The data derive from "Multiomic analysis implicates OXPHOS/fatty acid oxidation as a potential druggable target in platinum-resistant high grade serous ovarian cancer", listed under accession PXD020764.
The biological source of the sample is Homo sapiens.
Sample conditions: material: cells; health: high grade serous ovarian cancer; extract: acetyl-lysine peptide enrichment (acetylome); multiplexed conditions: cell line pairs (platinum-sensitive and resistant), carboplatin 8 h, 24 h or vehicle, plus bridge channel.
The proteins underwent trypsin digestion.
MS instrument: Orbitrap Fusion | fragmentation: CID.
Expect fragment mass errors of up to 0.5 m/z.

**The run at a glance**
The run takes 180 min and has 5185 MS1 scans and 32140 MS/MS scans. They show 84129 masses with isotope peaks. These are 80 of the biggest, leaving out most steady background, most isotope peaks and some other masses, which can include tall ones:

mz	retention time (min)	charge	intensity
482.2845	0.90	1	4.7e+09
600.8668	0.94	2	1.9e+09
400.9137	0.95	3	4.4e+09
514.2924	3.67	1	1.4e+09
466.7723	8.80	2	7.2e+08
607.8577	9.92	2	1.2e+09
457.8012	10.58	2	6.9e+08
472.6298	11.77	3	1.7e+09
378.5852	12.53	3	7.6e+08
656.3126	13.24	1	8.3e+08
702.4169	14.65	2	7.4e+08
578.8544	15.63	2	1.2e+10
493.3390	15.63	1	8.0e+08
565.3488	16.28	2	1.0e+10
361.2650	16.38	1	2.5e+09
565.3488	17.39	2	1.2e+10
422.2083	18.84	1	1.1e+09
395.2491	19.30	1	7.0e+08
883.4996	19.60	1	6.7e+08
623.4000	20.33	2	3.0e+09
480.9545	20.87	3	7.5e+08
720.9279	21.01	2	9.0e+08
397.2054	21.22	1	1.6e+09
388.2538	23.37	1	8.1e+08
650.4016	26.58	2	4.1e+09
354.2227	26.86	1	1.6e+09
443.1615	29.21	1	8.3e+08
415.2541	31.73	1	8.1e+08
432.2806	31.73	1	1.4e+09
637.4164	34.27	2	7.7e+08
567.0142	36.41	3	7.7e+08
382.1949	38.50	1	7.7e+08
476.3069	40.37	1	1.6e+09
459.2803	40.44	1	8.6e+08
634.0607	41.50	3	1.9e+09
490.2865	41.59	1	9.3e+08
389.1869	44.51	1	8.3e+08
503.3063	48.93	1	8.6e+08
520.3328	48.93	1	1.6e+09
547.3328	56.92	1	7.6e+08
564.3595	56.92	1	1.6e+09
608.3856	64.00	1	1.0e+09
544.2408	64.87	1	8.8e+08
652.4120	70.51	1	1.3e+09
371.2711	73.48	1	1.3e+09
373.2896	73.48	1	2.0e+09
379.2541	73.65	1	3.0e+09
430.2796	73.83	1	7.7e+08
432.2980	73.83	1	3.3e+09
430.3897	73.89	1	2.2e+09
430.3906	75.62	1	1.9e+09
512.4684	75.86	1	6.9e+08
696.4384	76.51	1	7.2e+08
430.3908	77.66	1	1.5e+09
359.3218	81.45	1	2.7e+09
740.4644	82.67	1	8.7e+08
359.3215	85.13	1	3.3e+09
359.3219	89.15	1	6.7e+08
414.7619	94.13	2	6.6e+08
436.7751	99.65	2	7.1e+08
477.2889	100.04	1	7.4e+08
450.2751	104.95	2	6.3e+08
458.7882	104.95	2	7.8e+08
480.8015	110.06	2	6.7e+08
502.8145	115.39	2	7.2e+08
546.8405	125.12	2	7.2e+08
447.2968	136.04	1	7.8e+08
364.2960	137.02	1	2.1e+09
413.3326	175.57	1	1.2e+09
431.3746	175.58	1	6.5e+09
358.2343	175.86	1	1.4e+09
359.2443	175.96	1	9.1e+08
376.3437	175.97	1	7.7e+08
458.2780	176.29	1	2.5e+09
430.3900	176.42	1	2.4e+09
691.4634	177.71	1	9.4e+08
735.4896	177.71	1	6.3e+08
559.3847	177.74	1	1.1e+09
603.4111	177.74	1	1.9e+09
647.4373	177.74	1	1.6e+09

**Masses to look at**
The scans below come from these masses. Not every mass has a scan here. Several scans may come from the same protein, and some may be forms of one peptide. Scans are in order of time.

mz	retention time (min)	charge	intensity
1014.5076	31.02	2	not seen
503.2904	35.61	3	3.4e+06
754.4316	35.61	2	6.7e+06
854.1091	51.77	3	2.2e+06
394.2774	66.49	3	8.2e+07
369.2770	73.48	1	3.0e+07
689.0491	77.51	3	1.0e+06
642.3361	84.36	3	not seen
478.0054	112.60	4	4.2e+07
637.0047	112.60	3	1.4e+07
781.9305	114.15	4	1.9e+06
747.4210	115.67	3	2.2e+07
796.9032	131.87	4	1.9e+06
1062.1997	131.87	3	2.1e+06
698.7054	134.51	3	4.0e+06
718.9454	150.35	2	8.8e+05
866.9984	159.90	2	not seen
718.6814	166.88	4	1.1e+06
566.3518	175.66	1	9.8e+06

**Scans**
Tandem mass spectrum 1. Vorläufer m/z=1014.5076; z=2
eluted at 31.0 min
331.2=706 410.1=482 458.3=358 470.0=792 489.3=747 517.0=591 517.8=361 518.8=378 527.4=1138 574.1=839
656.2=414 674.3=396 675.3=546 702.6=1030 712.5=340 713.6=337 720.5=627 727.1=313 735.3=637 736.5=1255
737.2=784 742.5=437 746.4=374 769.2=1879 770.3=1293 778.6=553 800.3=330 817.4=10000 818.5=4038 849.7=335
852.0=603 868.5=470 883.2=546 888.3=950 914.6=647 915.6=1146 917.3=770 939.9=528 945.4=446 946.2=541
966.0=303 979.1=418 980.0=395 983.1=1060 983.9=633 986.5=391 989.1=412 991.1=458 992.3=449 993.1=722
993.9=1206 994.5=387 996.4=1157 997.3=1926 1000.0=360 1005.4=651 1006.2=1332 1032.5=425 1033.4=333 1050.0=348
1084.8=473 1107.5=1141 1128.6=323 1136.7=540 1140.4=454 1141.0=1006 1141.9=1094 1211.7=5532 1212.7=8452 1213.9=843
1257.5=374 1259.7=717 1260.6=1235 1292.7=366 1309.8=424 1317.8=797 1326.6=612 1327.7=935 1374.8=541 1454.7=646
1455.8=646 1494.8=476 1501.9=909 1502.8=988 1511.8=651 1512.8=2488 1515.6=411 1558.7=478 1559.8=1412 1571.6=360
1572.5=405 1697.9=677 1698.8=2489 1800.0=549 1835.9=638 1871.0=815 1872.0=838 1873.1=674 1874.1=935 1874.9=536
Top candidate: (+229.16)-TWGQDAGSGK(+42.01)GGQGPPTR
ID confidence: very strong
Other candidates: n/a
Annotation: 817.4 [b5], 1211.7 [y13], 818.5 [b5 iso1], 769.2 [y8], 996.4 [y10], 527.4 [y5], 702.6 [b4], 1502.8 [b13 iso1], 888.3 [b6], 1501.9 [b13], 574.1 [b3], 489.3 [a2], 1259.7 [b10], 331.2 [b1], 1697.9 [y17], 1511.8 [y16], 1454.7 [y15], 1455.8 [y15 iso1], 1835.9 [b17-H2O], 1326.6 [y14], 1558.7 [b14], 1494.8 [y16-NH3], 945.4 [b7], 1032.5 [b8], 674.3 [a4], 712.5 [y7], 1033.4 [b8 iso1], 800.3 [b5-NH3]

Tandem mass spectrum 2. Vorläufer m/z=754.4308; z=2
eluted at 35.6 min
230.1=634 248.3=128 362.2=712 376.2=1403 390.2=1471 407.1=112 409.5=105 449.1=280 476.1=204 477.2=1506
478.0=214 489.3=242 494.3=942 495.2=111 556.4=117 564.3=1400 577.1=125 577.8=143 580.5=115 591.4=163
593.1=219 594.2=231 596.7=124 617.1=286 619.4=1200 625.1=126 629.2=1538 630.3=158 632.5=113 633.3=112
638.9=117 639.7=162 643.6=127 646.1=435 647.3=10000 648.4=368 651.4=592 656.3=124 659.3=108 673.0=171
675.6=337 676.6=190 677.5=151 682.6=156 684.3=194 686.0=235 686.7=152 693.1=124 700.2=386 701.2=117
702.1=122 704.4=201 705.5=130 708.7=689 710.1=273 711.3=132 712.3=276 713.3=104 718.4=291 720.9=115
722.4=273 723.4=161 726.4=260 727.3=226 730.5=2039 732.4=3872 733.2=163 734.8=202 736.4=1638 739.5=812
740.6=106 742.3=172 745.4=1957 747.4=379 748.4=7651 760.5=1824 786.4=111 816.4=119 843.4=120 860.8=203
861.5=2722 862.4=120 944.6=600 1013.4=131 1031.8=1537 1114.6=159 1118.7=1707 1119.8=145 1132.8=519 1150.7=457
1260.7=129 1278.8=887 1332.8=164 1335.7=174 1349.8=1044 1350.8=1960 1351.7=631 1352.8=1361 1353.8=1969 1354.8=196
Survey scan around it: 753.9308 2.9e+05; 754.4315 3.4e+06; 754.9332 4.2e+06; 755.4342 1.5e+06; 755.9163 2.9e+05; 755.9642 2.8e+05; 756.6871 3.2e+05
Top candidate: (+229.16)-C(+57.02)SK(+42.01)LPSSTK(+229.16)
ID confidence: very strong
Other candidates: n/a
Annotation: 647.3 [b3], 748.4 [y5], 732.4 [a4], 861.5 [y6], 730.5 [y5-H2O], 745.4 [p-H2O++], 760.5 [b4], 1118.7 [y8], 629.2 [b3-H2O], 477.2 [b2], 390.2 [b1], 376.2 [y1], 564.3 [y3], 619.4 [a3], 362.2 [a1], 944.6 [b6], 651.4 [y4], 648.4 [b3 iso1], 449.1 [a2], 478.0 [b2 iso1], 1119.8 [y8 iso1], 862.4 [y6 iso1]

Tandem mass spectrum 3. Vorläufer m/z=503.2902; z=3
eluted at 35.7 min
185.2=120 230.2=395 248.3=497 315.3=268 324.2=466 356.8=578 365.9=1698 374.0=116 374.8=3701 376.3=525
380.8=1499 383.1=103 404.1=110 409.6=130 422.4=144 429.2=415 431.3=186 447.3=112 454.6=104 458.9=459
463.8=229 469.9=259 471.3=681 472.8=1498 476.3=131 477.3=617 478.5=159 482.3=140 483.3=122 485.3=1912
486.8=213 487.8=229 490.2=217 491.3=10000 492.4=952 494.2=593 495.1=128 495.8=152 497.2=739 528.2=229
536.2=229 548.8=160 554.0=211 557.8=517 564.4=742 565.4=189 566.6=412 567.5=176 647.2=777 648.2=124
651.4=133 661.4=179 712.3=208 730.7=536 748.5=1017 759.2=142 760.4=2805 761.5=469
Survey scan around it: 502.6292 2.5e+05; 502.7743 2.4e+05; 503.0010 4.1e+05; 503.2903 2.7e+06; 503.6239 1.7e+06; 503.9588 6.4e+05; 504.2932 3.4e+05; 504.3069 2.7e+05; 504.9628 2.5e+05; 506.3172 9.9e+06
The same neutral mass as scan 2, in a different charge state and at about the same time. The peaks in common include scan 2's b4, y1, y3 and y5.
Top candidate: (+229.16)-C(+57.02)SK(+42.01)LPSSTK(+229.16)
ID confidence: very strong
Other candidates: n/a
Annotation: 374.8 [y5++], 760.4 [b4], 365.9 [y5-H2O++], 380.8 [b4++], 472.8 [b6++], 748.5 [y5], 564.4 [y3], 376.3 [y1], 761.5 [b4 iso1], 324.2 [b3++], 429.2 [b5++], 565.4 [y3 iso1]

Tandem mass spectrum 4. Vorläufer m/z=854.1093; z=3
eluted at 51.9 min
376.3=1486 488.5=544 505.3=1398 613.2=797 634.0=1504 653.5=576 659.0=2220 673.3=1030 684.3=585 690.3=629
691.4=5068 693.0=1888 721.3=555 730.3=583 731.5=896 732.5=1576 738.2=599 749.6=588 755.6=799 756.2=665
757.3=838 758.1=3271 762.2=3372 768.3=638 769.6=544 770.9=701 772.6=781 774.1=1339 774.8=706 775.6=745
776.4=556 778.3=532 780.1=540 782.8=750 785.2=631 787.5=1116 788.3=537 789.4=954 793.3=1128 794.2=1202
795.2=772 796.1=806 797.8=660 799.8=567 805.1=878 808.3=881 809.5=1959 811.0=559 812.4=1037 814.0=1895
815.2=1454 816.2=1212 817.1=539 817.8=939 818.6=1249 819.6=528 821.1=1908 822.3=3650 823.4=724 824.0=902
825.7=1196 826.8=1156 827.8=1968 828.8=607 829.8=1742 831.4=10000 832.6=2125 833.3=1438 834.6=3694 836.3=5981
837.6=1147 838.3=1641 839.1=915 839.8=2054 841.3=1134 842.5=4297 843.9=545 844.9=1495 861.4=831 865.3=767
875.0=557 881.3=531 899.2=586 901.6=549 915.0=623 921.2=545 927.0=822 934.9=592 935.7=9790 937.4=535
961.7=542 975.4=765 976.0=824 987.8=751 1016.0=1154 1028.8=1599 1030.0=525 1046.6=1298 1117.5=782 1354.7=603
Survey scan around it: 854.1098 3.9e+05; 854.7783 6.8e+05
Top candidate: (+229.16)-SQSSIVPEEEQAANK(+42.01)GEEK(+229.16)
ID confidence: very strong
Other candidates: n/a
Annotation: 831.4 [b6], 935.7 [b15++], 691.4 [y4], 758.1 [b12++], 1028.8 [b17++], 732.5 [b5], 376.3 [y1], 505.3 [y2], 1046.6 [y7], 793.3 [b13++], 673.3 [y4-H2O], 861.4 [y5], 1117.5 [y8], 975.4 [y6], 915.0 [y14++]

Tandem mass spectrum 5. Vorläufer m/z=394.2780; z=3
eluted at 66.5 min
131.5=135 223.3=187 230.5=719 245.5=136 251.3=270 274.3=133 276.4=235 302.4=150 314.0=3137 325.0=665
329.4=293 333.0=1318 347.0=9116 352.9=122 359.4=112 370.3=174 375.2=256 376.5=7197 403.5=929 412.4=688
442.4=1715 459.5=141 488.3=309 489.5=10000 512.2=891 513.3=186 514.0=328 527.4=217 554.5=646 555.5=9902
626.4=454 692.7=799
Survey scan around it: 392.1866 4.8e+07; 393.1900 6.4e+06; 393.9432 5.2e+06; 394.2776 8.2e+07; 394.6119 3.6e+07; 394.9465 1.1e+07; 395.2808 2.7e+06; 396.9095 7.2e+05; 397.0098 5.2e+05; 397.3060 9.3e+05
Top candidate: not identified

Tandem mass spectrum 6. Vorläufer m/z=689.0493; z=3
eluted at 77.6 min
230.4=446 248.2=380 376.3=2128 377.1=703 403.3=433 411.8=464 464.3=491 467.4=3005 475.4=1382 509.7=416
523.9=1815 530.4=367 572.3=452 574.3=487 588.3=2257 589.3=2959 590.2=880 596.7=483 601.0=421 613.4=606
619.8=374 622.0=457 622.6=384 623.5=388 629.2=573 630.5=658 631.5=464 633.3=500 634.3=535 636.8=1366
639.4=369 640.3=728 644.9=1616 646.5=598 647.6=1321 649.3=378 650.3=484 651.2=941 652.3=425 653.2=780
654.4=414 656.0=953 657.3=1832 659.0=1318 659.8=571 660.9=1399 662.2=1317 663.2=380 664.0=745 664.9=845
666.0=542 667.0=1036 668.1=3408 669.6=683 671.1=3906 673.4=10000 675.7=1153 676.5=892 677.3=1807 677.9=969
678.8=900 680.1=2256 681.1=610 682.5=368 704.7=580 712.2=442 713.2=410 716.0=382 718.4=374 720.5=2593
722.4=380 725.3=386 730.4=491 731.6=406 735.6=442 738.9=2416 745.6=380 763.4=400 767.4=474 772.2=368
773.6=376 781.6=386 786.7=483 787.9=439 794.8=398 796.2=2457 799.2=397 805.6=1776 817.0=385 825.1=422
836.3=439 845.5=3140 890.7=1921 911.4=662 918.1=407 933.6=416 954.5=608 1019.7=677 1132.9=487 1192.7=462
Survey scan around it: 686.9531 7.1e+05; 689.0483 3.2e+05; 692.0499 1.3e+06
Top candidate: (+229.16)-QYFHQLEK(+42.01)MNVK(+229.16)
ID confidence: very strong
Other candidates: n/a
Annotation: 673.4 [b8++], 668.1 [b3], 845.5 [b11++], 467.4 [b5++], 589.3 [y3], 720.5 [y4], 796.2 [b10++], 738.9 [b9++], 588.3 [b7++], 376.3 [y1], 890.7 [y5], 523.9 [b6++], 805.6 [b4], 475.4 [y2], 651.2 [b3-NH3], 590.2 [y3 iso1], 1019.7 [y6], 652.3 [b3-NH3 iso1], 933.6 [b5]

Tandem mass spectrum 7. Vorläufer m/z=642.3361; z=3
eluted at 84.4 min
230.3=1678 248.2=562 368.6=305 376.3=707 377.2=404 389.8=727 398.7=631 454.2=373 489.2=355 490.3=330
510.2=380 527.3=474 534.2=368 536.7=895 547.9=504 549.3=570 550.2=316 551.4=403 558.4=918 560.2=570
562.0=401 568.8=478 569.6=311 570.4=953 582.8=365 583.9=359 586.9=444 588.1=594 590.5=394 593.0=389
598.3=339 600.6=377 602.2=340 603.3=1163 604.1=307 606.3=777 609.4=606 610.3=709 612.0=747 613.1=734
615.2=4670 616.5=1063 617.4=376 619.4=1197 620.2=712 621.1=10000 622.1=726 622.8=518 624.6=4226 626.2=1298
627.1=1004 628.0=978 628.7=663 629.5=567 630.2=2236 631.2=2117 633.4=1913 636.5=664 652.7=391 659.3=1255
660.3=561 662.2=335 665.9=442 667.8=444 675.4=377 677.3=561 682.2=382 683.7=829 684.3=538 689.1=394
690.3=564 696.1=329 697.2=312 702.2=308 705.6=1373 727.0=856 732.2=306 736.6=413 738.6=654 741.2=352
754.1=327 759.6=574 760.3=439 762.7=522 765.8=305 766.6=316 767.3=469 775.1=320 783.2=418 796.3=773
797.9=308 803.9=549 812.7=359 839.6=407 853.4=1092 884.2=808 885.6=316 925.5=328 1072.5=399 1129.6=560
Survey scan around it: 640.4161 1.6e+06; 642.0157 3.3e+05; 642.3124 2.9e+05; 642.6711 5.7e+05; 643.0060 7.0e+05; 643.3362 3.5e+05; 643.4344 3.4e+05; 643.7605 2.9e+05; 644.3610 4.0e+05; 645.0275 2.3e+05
Top candidate: (+229.16)-IM(+15.99)YTVFEHTFHVR
ID confidence: very strong
Other candidates: n/a
Annotation: 659.3 [y5], 853.4 [b5], 558.4 [y4], 536.7 [y8++], 796.3 [y6], 660.3 [y5 iso1], 1129.6 [b7], 1072.5 [y8], 925.5 [y7]

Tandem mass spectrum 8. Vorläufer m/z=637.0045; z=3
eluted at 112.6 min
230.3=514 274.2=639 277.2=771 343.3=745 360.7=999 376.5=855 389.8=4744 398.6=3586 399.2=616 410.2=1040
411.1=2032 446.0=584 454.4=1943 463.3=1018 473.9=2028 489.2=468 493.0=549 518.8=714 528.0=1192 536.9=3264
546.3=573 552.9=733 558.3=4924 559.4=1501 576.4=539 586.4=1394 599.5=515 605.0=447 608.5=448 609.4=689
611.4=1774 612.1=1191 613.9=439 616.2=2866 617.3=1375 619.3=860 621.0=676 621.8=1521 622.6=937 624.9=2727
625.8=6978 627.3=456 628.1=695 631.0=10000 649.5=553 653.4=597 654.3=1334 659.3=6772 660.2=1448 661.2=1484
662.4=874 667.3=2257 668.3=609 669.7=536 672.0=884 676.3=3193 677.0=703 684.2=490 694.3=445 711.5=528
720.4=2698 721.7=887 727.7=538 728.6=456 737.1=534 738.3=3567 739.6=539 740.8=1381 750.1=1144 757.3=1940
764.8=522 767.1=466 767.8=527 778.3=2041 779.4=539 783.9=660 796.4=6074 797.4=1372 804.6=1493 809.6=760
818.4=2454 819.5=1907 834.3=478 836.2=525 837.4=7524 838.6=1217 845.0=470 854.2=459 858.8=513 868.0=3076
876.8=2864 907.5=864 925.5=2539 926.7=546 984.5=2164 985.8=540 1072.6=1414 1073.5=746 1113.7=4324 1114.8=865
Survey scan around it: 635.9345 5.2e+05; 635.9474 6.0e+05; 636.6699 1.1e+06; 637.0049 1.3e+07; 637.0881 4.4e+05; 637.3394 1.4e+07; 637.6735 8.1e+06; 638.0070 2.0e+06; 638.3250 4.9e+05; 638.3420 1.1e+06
Compared with scan 7, this peptide measures about 15.99 Da lighter. Shared peaks include scan 7's y4, y5, y6, y7, y8 and y8++. Shifted by that mass: scan 7's b5 to 837.4, b7 to 1113.7.
Top candidate: (+229.16)-IMYTVFEHTFHVR
ID confidence: very strong
Other candidates: n/a
Annotation: 631.0 [p-H2O+++], 837.4 [b5], 625.8 [b8++], 659.3 [y5], 796.4 [y6], 558.3 [y4], 1113.7 [b7], 398.6 [y6++], 738.3 [b4], 536.9 [y8++], 676.3 [b9++], 868.0 [b12++], 720.4 [b4-H2O], 925.5 [y7], 818.4 [b11++], 667.3 [b9-H2O++], 984.5 [b6], 411.1 [y3], 559.4 [y4 iso1], 660.2 [y5 iso1], 1072.6 [y8], 586.4 [y9++], 740.8 [b10-H2O++], 797.4 [y6 iso1], 838.6 [b5 iso1], 750.1 [b10++], 463.3 [y7++], 1114.8 [b7 iso1], 619.3 [b3-H2O], 1073.5 [y8 iso1], 343.3 [b1], 783.9 [y12++], 274.2 [y2]

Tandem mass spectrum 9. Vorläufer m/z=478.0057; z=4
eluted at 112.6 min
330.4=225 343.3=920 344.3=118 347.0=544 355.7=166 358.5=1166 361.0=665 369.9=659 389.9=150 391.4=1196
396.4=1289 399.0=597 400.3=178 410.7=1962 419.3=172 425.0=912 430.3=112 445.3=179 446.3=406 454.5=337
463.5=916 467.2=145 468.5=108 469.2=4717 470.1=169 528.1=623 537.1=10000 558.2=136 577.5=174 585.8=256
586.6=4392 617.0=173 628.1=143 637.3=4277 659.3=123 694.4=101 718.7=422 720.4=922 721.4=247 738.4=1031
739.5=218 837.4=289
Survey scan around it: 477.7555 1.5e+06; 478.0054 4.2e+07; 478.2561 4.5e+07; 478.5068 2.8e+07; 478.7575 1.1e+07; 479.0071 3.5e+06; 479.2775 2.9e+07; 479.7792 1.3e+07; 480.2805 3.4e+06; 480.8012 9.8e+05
Same neutral mass as scan 8, at another charge and at about the same time. Recurring here: scan 8's b1, b4, b5, y6++, y7++, y8++ and y9++.
Top candidate: (+229.16)-IMYTVFEHTFHVR
ID confidence: very strong
Other candidates: n/a
Annotation: 537.1 [y8++], 586.6 [y9++], 637.3 [b3 or y10++], 391.4 [y9+++], 358.5 [y8+++], 738.4 [b4], 720.4 [b4-H2O], 343.3 [b1], 463.5 [y7++], 425.0 [y10+++], 399.0 [y6++], 446.3 [a2], 837.4 [b5], 721.4 [b4-H2O iso1], 330.4 [y5++], 739.5 [b4 iso1]

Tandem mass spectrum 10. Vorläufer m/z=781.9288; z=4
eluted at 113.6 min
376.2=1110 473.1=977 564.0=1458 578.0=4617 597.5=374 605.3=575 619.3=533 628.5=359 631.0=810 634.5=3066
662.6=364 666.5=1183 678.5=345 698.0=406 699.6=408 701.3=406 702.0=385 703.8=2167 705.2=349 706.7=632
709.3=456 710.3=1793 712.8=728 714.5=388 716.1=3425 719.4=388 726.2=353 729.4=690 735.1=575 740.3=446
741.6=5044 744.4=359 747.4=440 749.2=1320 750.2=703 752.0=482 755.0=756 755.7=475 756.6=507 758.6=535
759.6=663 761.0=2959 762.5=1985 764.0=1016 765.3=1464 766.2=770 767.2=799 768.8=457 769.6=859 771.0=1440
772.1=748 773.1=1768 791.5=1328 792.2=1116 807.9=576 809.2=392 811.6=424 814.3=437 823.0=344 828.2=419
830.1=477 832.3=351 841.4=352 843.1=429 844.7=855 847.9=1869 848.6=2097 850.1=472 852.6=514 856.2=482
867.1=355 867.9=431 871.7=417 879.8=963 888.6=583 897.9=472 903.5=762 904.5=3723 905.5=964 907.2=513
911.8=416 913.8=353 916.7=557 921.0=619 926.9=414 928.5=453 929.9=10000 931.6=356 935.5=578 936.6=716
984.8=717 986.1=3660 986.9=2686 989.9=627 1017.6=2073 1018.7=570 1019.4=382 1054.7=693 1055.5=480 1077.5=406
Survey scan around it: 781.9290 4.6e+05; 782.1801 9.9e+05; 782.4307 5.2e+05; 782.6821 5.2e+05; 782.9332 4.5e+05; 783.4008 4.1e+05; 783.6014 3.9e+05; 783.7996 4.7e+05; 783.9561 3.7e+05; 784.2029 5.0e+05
Top candidate: (+229.16)-FQNVADLHLYLYSAK(+229.16)AQVSGQSAR
ID confidence: very strong
Other candidates: n/a
Annotation: 929.9 [y15++], 741.6 [b15+++ or y18+++], 578.0 [b8++], 904.5 [b6], 986.1 [y16++], 716.1 [b10++], 634.5 [b9++], 1017.6 [b7], 847.9 [y14++], 710.3 [y12++], 765.3 [b16+++], 791.5 [y13++], 666.5 [y11++], 905.5 [b6 iso1], 631.0 [y10++], 903.5 [y9], 605.3 [y6], 1018.7 [b7 iso1], 619.3 [b3]

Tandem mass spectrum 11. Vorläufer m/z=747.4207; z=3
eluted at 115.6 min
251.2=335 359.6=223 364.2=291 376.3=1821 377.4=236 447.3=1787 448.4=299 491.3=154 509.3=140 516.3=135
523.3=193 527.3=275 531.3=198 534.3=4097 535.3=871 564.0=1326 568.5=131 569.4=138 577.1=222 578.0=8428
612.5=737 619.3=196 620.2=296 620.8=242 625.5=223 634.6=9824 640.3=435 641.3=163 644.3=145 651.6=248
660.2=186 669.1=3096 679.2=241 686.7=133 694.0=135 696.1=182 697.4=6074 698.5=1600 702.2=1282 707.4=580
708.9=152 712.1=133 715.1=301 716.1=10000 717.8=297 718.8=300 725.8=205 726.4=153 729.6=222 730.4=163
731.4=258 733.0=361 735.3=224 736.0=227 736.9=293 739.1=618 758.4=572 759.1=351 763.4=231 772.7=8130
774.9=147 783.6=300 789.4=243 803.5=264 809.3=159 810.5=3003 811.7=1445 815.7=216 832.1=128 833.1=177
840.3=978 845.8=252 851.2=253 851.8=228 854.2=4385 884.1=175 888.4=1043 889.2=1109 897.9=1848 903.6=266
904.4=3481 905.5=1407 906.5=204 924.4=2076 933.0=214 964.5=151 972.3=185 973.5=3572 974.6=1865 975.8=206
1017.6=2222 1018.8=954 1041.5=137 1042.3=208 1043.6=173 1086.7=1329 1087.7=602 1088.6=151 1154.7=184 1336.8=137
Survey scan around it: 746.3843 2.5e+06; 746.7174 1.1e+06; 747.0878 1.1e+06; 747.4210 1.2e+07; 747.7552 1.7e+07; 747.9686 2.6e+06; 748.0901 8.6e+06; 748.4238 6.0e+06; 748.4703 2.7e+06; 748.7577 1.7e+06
Against scan 10, the neutral mass is about 884.45 Da lighter. Shared peaks include scan 10's b6, b7, b8++, b9++ and b10++.
Top candidate: (+229.16)-FQNVADLHLYLYSAK(+229.16)
ID confidence: very strong
Other candidates: n/a
Annotation: 716.1 [b10++], 634.6 [b9++], 578.0 [b8++], 772.7 [b11++], 697.4 [y4], 854.2 [b12++], 534.3 [y3], 973.5 [y6], 904.4 [b6], 669.1 [y9++], 810.5 [y5], 1017.6 [b7], 974.6 [y6 iso1], 897.9 [b13++], 376.3 [y1], 447.3 [y2], 698.5 [y4 iso1], 811.7 [y12++], 905.5 [b6 iso1], 1086.7 [y7], 888.4 [b13-H2O++], 1018.8 [b7 iso1], 535.3 [y3 iso1], 612.5 [y8++], 1087.7 [y7 iso1], 448.4 [y2 iso1], 789.4 [b5], 377.4 [y1 iso1], 763.4 [b11-H2O++], 1336.8 [y9]

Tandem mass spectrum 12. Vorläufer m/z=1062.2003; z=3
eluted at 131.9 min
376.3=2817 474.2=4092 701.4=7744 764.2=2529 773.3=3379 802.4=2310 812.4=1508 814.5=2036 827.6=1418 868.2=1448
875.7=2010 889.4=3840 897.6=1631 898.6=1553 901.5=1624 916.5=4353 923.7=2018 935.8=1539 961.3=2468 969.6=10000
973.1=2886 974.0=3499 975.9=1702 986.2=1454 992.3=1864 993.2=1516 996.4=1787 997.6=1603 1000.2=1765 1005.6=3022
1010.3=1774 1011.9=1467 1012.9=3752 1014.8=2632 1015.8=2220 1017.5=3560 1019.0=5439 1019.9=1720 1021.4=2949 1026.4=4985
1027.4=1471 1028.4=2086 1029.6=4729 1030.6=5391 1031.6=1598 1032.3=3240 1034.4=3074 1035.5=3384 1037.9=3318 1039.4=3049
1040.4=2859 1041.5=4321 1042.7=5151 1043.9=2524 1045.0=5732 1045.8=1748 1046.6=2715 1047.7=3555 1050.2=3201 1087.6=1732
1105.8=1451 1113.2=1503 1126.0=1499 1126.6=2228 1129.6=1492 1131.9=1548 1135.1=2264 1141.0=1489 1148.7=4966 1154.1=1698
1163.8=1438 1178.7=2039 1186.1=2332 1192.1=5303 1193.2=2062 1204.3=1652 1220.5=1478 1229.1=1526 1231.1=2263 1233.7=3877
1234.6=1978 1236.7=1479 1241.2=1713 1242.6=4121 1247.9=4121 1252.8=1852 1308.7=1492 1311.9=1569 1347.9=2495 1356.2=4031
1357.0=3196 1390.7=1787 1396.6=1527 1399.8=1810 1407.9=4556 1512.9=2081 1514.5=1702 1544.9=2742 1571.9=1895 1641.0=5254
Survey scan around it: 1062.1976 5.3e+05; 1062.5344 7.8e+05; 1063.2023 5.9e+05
Top candidate: (+229.16)-EDGPSVFGSFFLQHC(+57.02)VTMNTPVEK(+229.16)
ID confidence: very strong
Other candidates: n/a
Annotation: 969.6 [b15++], 701.4 [y4], 1019.0 [b16++], 1192.1 [b19++], 1641.0 [b13], 1148.7 [y8], 1407.9 [y10], 916.5 [y6], 1242.6 [b20++], 1247.9 [y9], 474.2 [b2], 1356.2 [y22++], 889.4 [b14++], 1047.7 [y7], 773.3 [y11++], 376.3 [y1], 1544.9 [y11], 1186.1 [y18++], 1135.1 [b18++], 1512.9 [b12], 814.5 [b6], 1252.8 [b10], 1399.8 [b11], 1390.7 [y10-NH3], 1010.3 [b16-H2O++], 1087.6 [b9-H2O], 1105.8 [b9]

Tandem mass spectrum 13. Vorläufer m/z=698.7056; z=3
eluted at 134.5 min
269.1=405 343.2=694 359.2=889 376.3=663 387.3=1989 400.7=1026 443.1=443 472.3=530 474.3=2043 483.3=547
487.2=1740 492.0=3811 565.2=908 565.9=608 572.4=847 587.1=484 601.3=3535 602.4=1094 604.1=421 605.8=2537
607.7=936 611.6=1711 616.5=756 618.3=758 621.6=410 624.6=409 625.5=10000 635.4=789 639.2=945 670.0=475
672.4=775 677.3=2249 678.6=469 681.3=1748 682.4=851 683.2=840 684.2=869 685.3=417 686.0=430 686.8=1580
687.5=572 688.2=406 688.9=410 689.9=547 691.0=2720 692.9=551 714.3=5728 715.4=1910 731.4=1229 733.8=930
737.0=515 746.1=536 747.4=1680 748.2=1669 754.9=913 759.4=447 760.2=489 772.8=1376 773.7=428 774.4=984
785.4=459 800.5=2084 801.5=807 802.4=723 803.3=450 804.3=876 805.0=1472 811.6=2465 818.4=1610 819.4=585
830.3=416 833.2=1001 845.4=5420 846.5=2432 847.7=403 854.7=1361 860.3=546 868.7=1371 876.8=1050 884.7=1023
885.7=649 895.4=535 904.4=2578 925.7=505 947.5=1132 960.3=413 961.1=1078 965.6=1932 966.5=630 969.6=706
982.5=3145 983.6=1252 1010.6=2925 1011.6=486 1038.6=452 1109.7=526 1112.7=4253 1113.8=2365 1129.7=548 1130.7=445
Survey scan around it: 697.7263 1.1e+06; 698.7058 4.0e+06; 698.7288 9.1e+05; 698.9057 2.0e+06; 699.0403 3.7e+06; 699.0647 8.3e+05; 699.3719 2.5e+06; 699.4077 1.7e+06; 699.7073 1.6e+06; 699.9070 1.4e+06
Top candidate: (+229.16)-DTTALSFFHMLNGAALR
ID confidence: very strong
Other candidates: n/a
Annotation: 625.5 [b9++], 714.3 [y7], 845.4 [y8], 1112.7 [b8], 492.0 [y9++], 601.3 [y6], 982.5 [y9], 691.0 [b10++], 904.4 [b15++], 846.5 [y8 iso1], 1113.8 [b8 iso1], 800.5 [b6-H2O], 965.6 [b7], 715.4 [y7 iso1], 487.2 [y5], 747.4 [b11++], 818.4 [b6], 868.7 [b14++], 983.6 [y9 iso1], 731.4 [b5], 947.5 [b7-H2O], 602.4 [y6 iso1], 833.2 [b13++], 774.4 [y14++], 639.2 [y11++], 565.2 [y10++], 359.2 [y3], 804.3 [b12++], 801.5 [b6-H2O iso1], 618.3 [b4], 966.5 [b7 iso1], 819.4 [b6 iso1], 1129.7 [y10], 1130.7 [y10 iso1]

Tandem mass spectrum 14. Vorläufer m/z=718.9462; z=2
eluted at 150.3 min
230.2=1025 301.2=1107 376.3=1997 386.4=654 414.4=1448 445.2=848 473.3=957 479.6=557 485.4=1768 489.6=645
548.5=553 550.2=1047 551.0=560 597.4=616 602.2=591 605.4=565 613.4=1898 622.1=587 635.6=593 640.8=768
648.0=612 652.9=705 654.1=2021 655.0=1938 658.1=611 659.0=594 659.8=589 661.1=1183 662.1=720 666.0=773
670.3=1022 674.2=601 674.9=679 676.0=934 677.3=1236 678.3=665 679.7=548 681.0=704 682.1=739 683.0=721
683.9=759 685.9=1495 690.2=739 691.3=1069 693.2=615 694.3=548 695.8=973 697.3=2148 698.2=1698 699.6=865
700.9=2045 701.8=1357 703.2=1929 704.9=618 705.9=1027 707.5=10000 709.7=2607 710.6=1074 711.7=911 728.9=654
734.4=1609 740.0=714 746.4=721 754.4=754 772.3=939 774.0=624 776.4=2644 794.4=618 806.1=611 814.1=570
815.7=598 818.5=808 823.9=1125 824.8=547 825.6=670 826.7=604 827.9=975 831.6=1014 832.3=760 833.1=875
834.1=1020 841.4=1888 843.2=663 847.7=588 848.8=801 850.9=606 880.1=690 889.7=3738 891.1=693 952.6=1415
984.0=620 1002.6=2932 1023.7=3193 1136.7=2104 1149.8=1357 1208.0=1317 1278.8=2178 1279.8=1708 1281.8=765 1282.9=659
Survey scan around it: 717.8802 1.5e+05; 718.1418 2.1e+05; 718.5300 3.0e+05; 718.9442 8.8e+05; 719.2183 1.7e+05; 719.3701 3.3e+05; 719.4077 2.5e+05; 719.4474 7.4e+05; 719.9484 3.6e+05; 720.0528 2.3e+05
Top candidate: (+229.16)-ALAQYLLFLR
ID confidence: very strong
Other candidates: n/a
Annotation: 889.7 [b6], 1023.7 [y8], 1002.6 [b7], 776.4 [b5], 1136.7 [y9], 613.4 [b4], 485.4 [b3], 414.4 [b2], 952.6 [y7], 1149.8 [b8], 301.2 [b1], 386.4 [a2], 548.5 [y4]

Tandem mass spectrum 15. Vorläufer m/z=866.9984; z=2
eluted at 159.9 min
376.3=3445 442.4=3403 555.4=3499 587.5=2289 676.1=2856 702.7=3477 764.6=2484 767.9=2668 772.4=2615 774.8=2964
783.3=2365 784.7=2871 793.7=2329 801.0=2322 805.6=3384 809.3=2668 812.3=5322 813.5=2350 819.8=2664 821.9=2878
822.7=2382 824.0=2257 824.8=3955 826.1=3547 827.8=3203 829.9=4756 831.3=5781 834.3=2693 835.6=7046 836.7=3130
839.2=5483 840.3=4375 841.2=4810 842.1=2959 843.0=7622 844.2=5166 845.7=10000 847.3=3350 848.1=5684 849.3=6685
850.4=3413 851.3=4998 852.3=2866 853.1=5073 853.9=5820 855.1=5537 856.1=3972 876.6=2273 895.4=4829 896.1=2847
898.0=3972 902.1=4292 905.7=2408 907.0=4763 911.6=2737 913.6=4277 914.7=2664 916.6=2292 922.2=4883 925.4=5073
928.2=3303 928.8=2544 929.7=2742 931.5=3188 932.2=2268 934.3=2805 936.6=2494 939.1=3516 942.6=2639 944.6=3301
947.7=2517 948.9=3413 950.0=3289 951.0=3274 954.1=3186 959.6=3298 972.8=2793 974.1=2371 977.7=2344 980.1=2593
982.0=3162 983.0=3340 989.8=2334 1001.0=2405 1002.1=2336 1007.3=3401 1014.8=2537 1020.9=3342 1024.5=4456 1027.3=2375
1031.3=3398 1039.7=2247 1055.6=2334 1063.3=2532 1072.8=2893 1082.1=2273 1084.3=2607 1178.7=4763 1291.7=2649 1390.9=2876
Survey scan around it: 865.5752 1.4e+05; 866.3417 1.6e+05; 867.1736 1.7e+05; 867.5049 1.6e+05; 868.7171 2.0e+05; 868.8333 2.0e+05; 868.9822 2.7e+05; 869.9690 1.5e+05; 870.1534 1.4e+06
Top candidate: (+229.16)-LVIFWALNEGVSR
ID confidence: strong
Other candidates: n/a
Annotation: 1178.7 [y10], 555.4 [b3], 442.4 [b2], 959.6 [b6], 1072.8 [b7], 1390.9 [y12], 1291.7 [y11]

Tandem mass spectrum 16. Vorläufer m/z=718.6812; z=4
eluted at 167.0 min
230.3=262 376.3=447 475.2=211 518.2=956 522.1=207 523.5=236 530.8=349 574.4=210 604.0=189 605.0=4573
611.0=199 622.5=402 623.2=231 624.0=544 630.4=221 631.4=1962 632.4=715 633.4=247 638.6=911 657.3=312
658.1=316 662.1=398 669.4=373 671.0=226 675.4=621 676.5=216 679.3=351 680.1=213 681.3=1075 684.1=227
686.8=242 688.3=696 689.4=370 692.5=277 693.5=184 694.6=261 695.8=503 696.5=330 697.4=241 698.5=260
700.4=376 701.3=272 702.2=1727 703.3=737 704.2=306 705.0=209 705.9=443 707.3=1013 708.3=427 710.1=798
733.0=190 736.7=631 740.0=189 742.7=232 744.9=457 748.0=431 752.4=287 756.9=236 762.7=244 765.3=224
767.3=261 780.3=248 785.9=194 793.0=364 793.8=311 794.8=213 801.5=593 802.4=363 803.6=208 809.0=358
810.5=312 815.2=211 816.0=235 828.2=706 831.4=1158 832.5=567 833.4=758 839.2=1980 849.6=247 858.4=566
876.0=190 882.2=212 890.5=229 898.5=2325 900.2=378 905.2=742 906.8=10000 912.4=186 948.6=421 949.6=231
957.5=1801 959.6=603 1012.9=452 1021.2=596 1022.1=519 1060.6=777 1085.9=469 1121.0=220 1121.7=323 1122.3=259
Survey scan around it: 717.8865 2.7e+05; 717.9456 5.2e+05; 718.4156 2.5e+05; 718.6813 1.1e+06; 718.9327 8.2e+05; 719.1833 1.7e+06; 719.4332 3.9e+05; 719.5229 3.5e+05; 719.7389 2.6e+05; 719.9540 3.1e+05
Top candidate: (+229.16)-C(+57.02)GAIAEQTPILLLFLLRNSRK(+229.16)
ID confidence: very strong
Other candidates: n/a
Annotation: 906.8 [y13++], 605.0 [y13+++], 631.4 [b4], 957.5 [y14++], 702.2 [b5], 831.4 [b6], 681.3 [y15+++], 518.2 [b3], 638.6 [y14+++], 1060.6 [b8], 703.3 [b5 iso1], 632.4 [b4 iso1], 832.5 [b6 iso1], 376.3 [y1]

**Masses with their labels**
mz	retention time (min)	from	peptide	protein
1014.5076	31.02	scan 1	(+229.16)-TWGQDAGSGK(+42.01)GGQGPPTR	JADE2
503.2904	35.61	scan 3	(+229.16)-C(+57.02)SK(+42.01)LPSSTK(+229.16)	JADE2
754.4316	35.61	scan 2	(+229.16)-C(+57.02)SK(+42.01)LPSSTK(+229.16)	JADE2
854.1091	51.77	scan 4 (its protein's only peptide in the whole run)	(+229.16)-SQSSIVPEEEQAANK(+42.01)GEEK(+229.16)	SMARCE1 (rests on one peptide)
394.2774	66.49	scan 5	unknown	-
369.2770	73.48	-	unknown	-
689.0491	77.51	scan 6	(+229.16)-QYFHQLEK(+42.01)MNVK(+229.16)	LRPPRC
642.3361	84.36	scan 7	(+229.16)-IM(+15.99)YTVFEHTFHVR	GARS1
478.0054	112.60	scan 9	(+229.16)-IMYTVFEHTFHVR	GARS1
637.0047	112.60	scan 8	(+229.16)-IMYTVFEHTFHVR	GARS1
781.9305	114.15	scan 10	(+229.16)-FQNVADLHLYLYSAK(+229.16)AQVSGQSAR	GARS1
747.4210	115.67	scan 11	(+229.16)-FQNVADLHLYLYSAK(+229.16)	GARS1
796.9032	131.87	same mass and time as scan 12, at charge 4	(+229.16)-EDGPSVFGSFFLQHC(+57.02)VTMNTPVEK(+229.16)	LRPPRC
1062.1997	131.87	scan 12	(+229.16)-EDGPSVFGSFFLQHC(+57.02)VTMNTPVEK(+229.16)	LRPPRC
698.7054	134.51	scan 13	(+229.16)-DTTALSFFHMLNGAALR	LRPPRC
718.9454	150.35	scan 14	(+229.16)-ALAQYLLFLR	PXMP2
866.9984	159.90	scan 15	(+229.16)-LVIFWALNEGVSR	TRIP12
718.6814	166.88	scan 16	(+229.16)-C(+57.02)GAIAEQTPILLLFLLRNSRK(+229.16)	LRPPRC
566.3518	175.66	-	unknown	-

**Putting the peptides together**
- Scans 1, 2 and 3: 2 peptides of E3 ubiquitin-protein ligase Jade-2 (JADE2, Q9NQC1). These scans cover residues 30-38 and 628-645 of its 790 residues.
- Scans 6, 12, 13 and 16: 4 peptides of Leucine-rich PPR motif-containing protein, mitochondrial (LRPPRC, P42704). These scans cover residues 366-389, 606-617, 783-799 and 1277-1297 of its 1394 residues.
- Scans 7, 8, 9, 10 and 11: 3 peptides of Glycine--tRNA ligase (GARS1, P41250). These scans cover residues 365-388 and 584-596 of its 739 residues.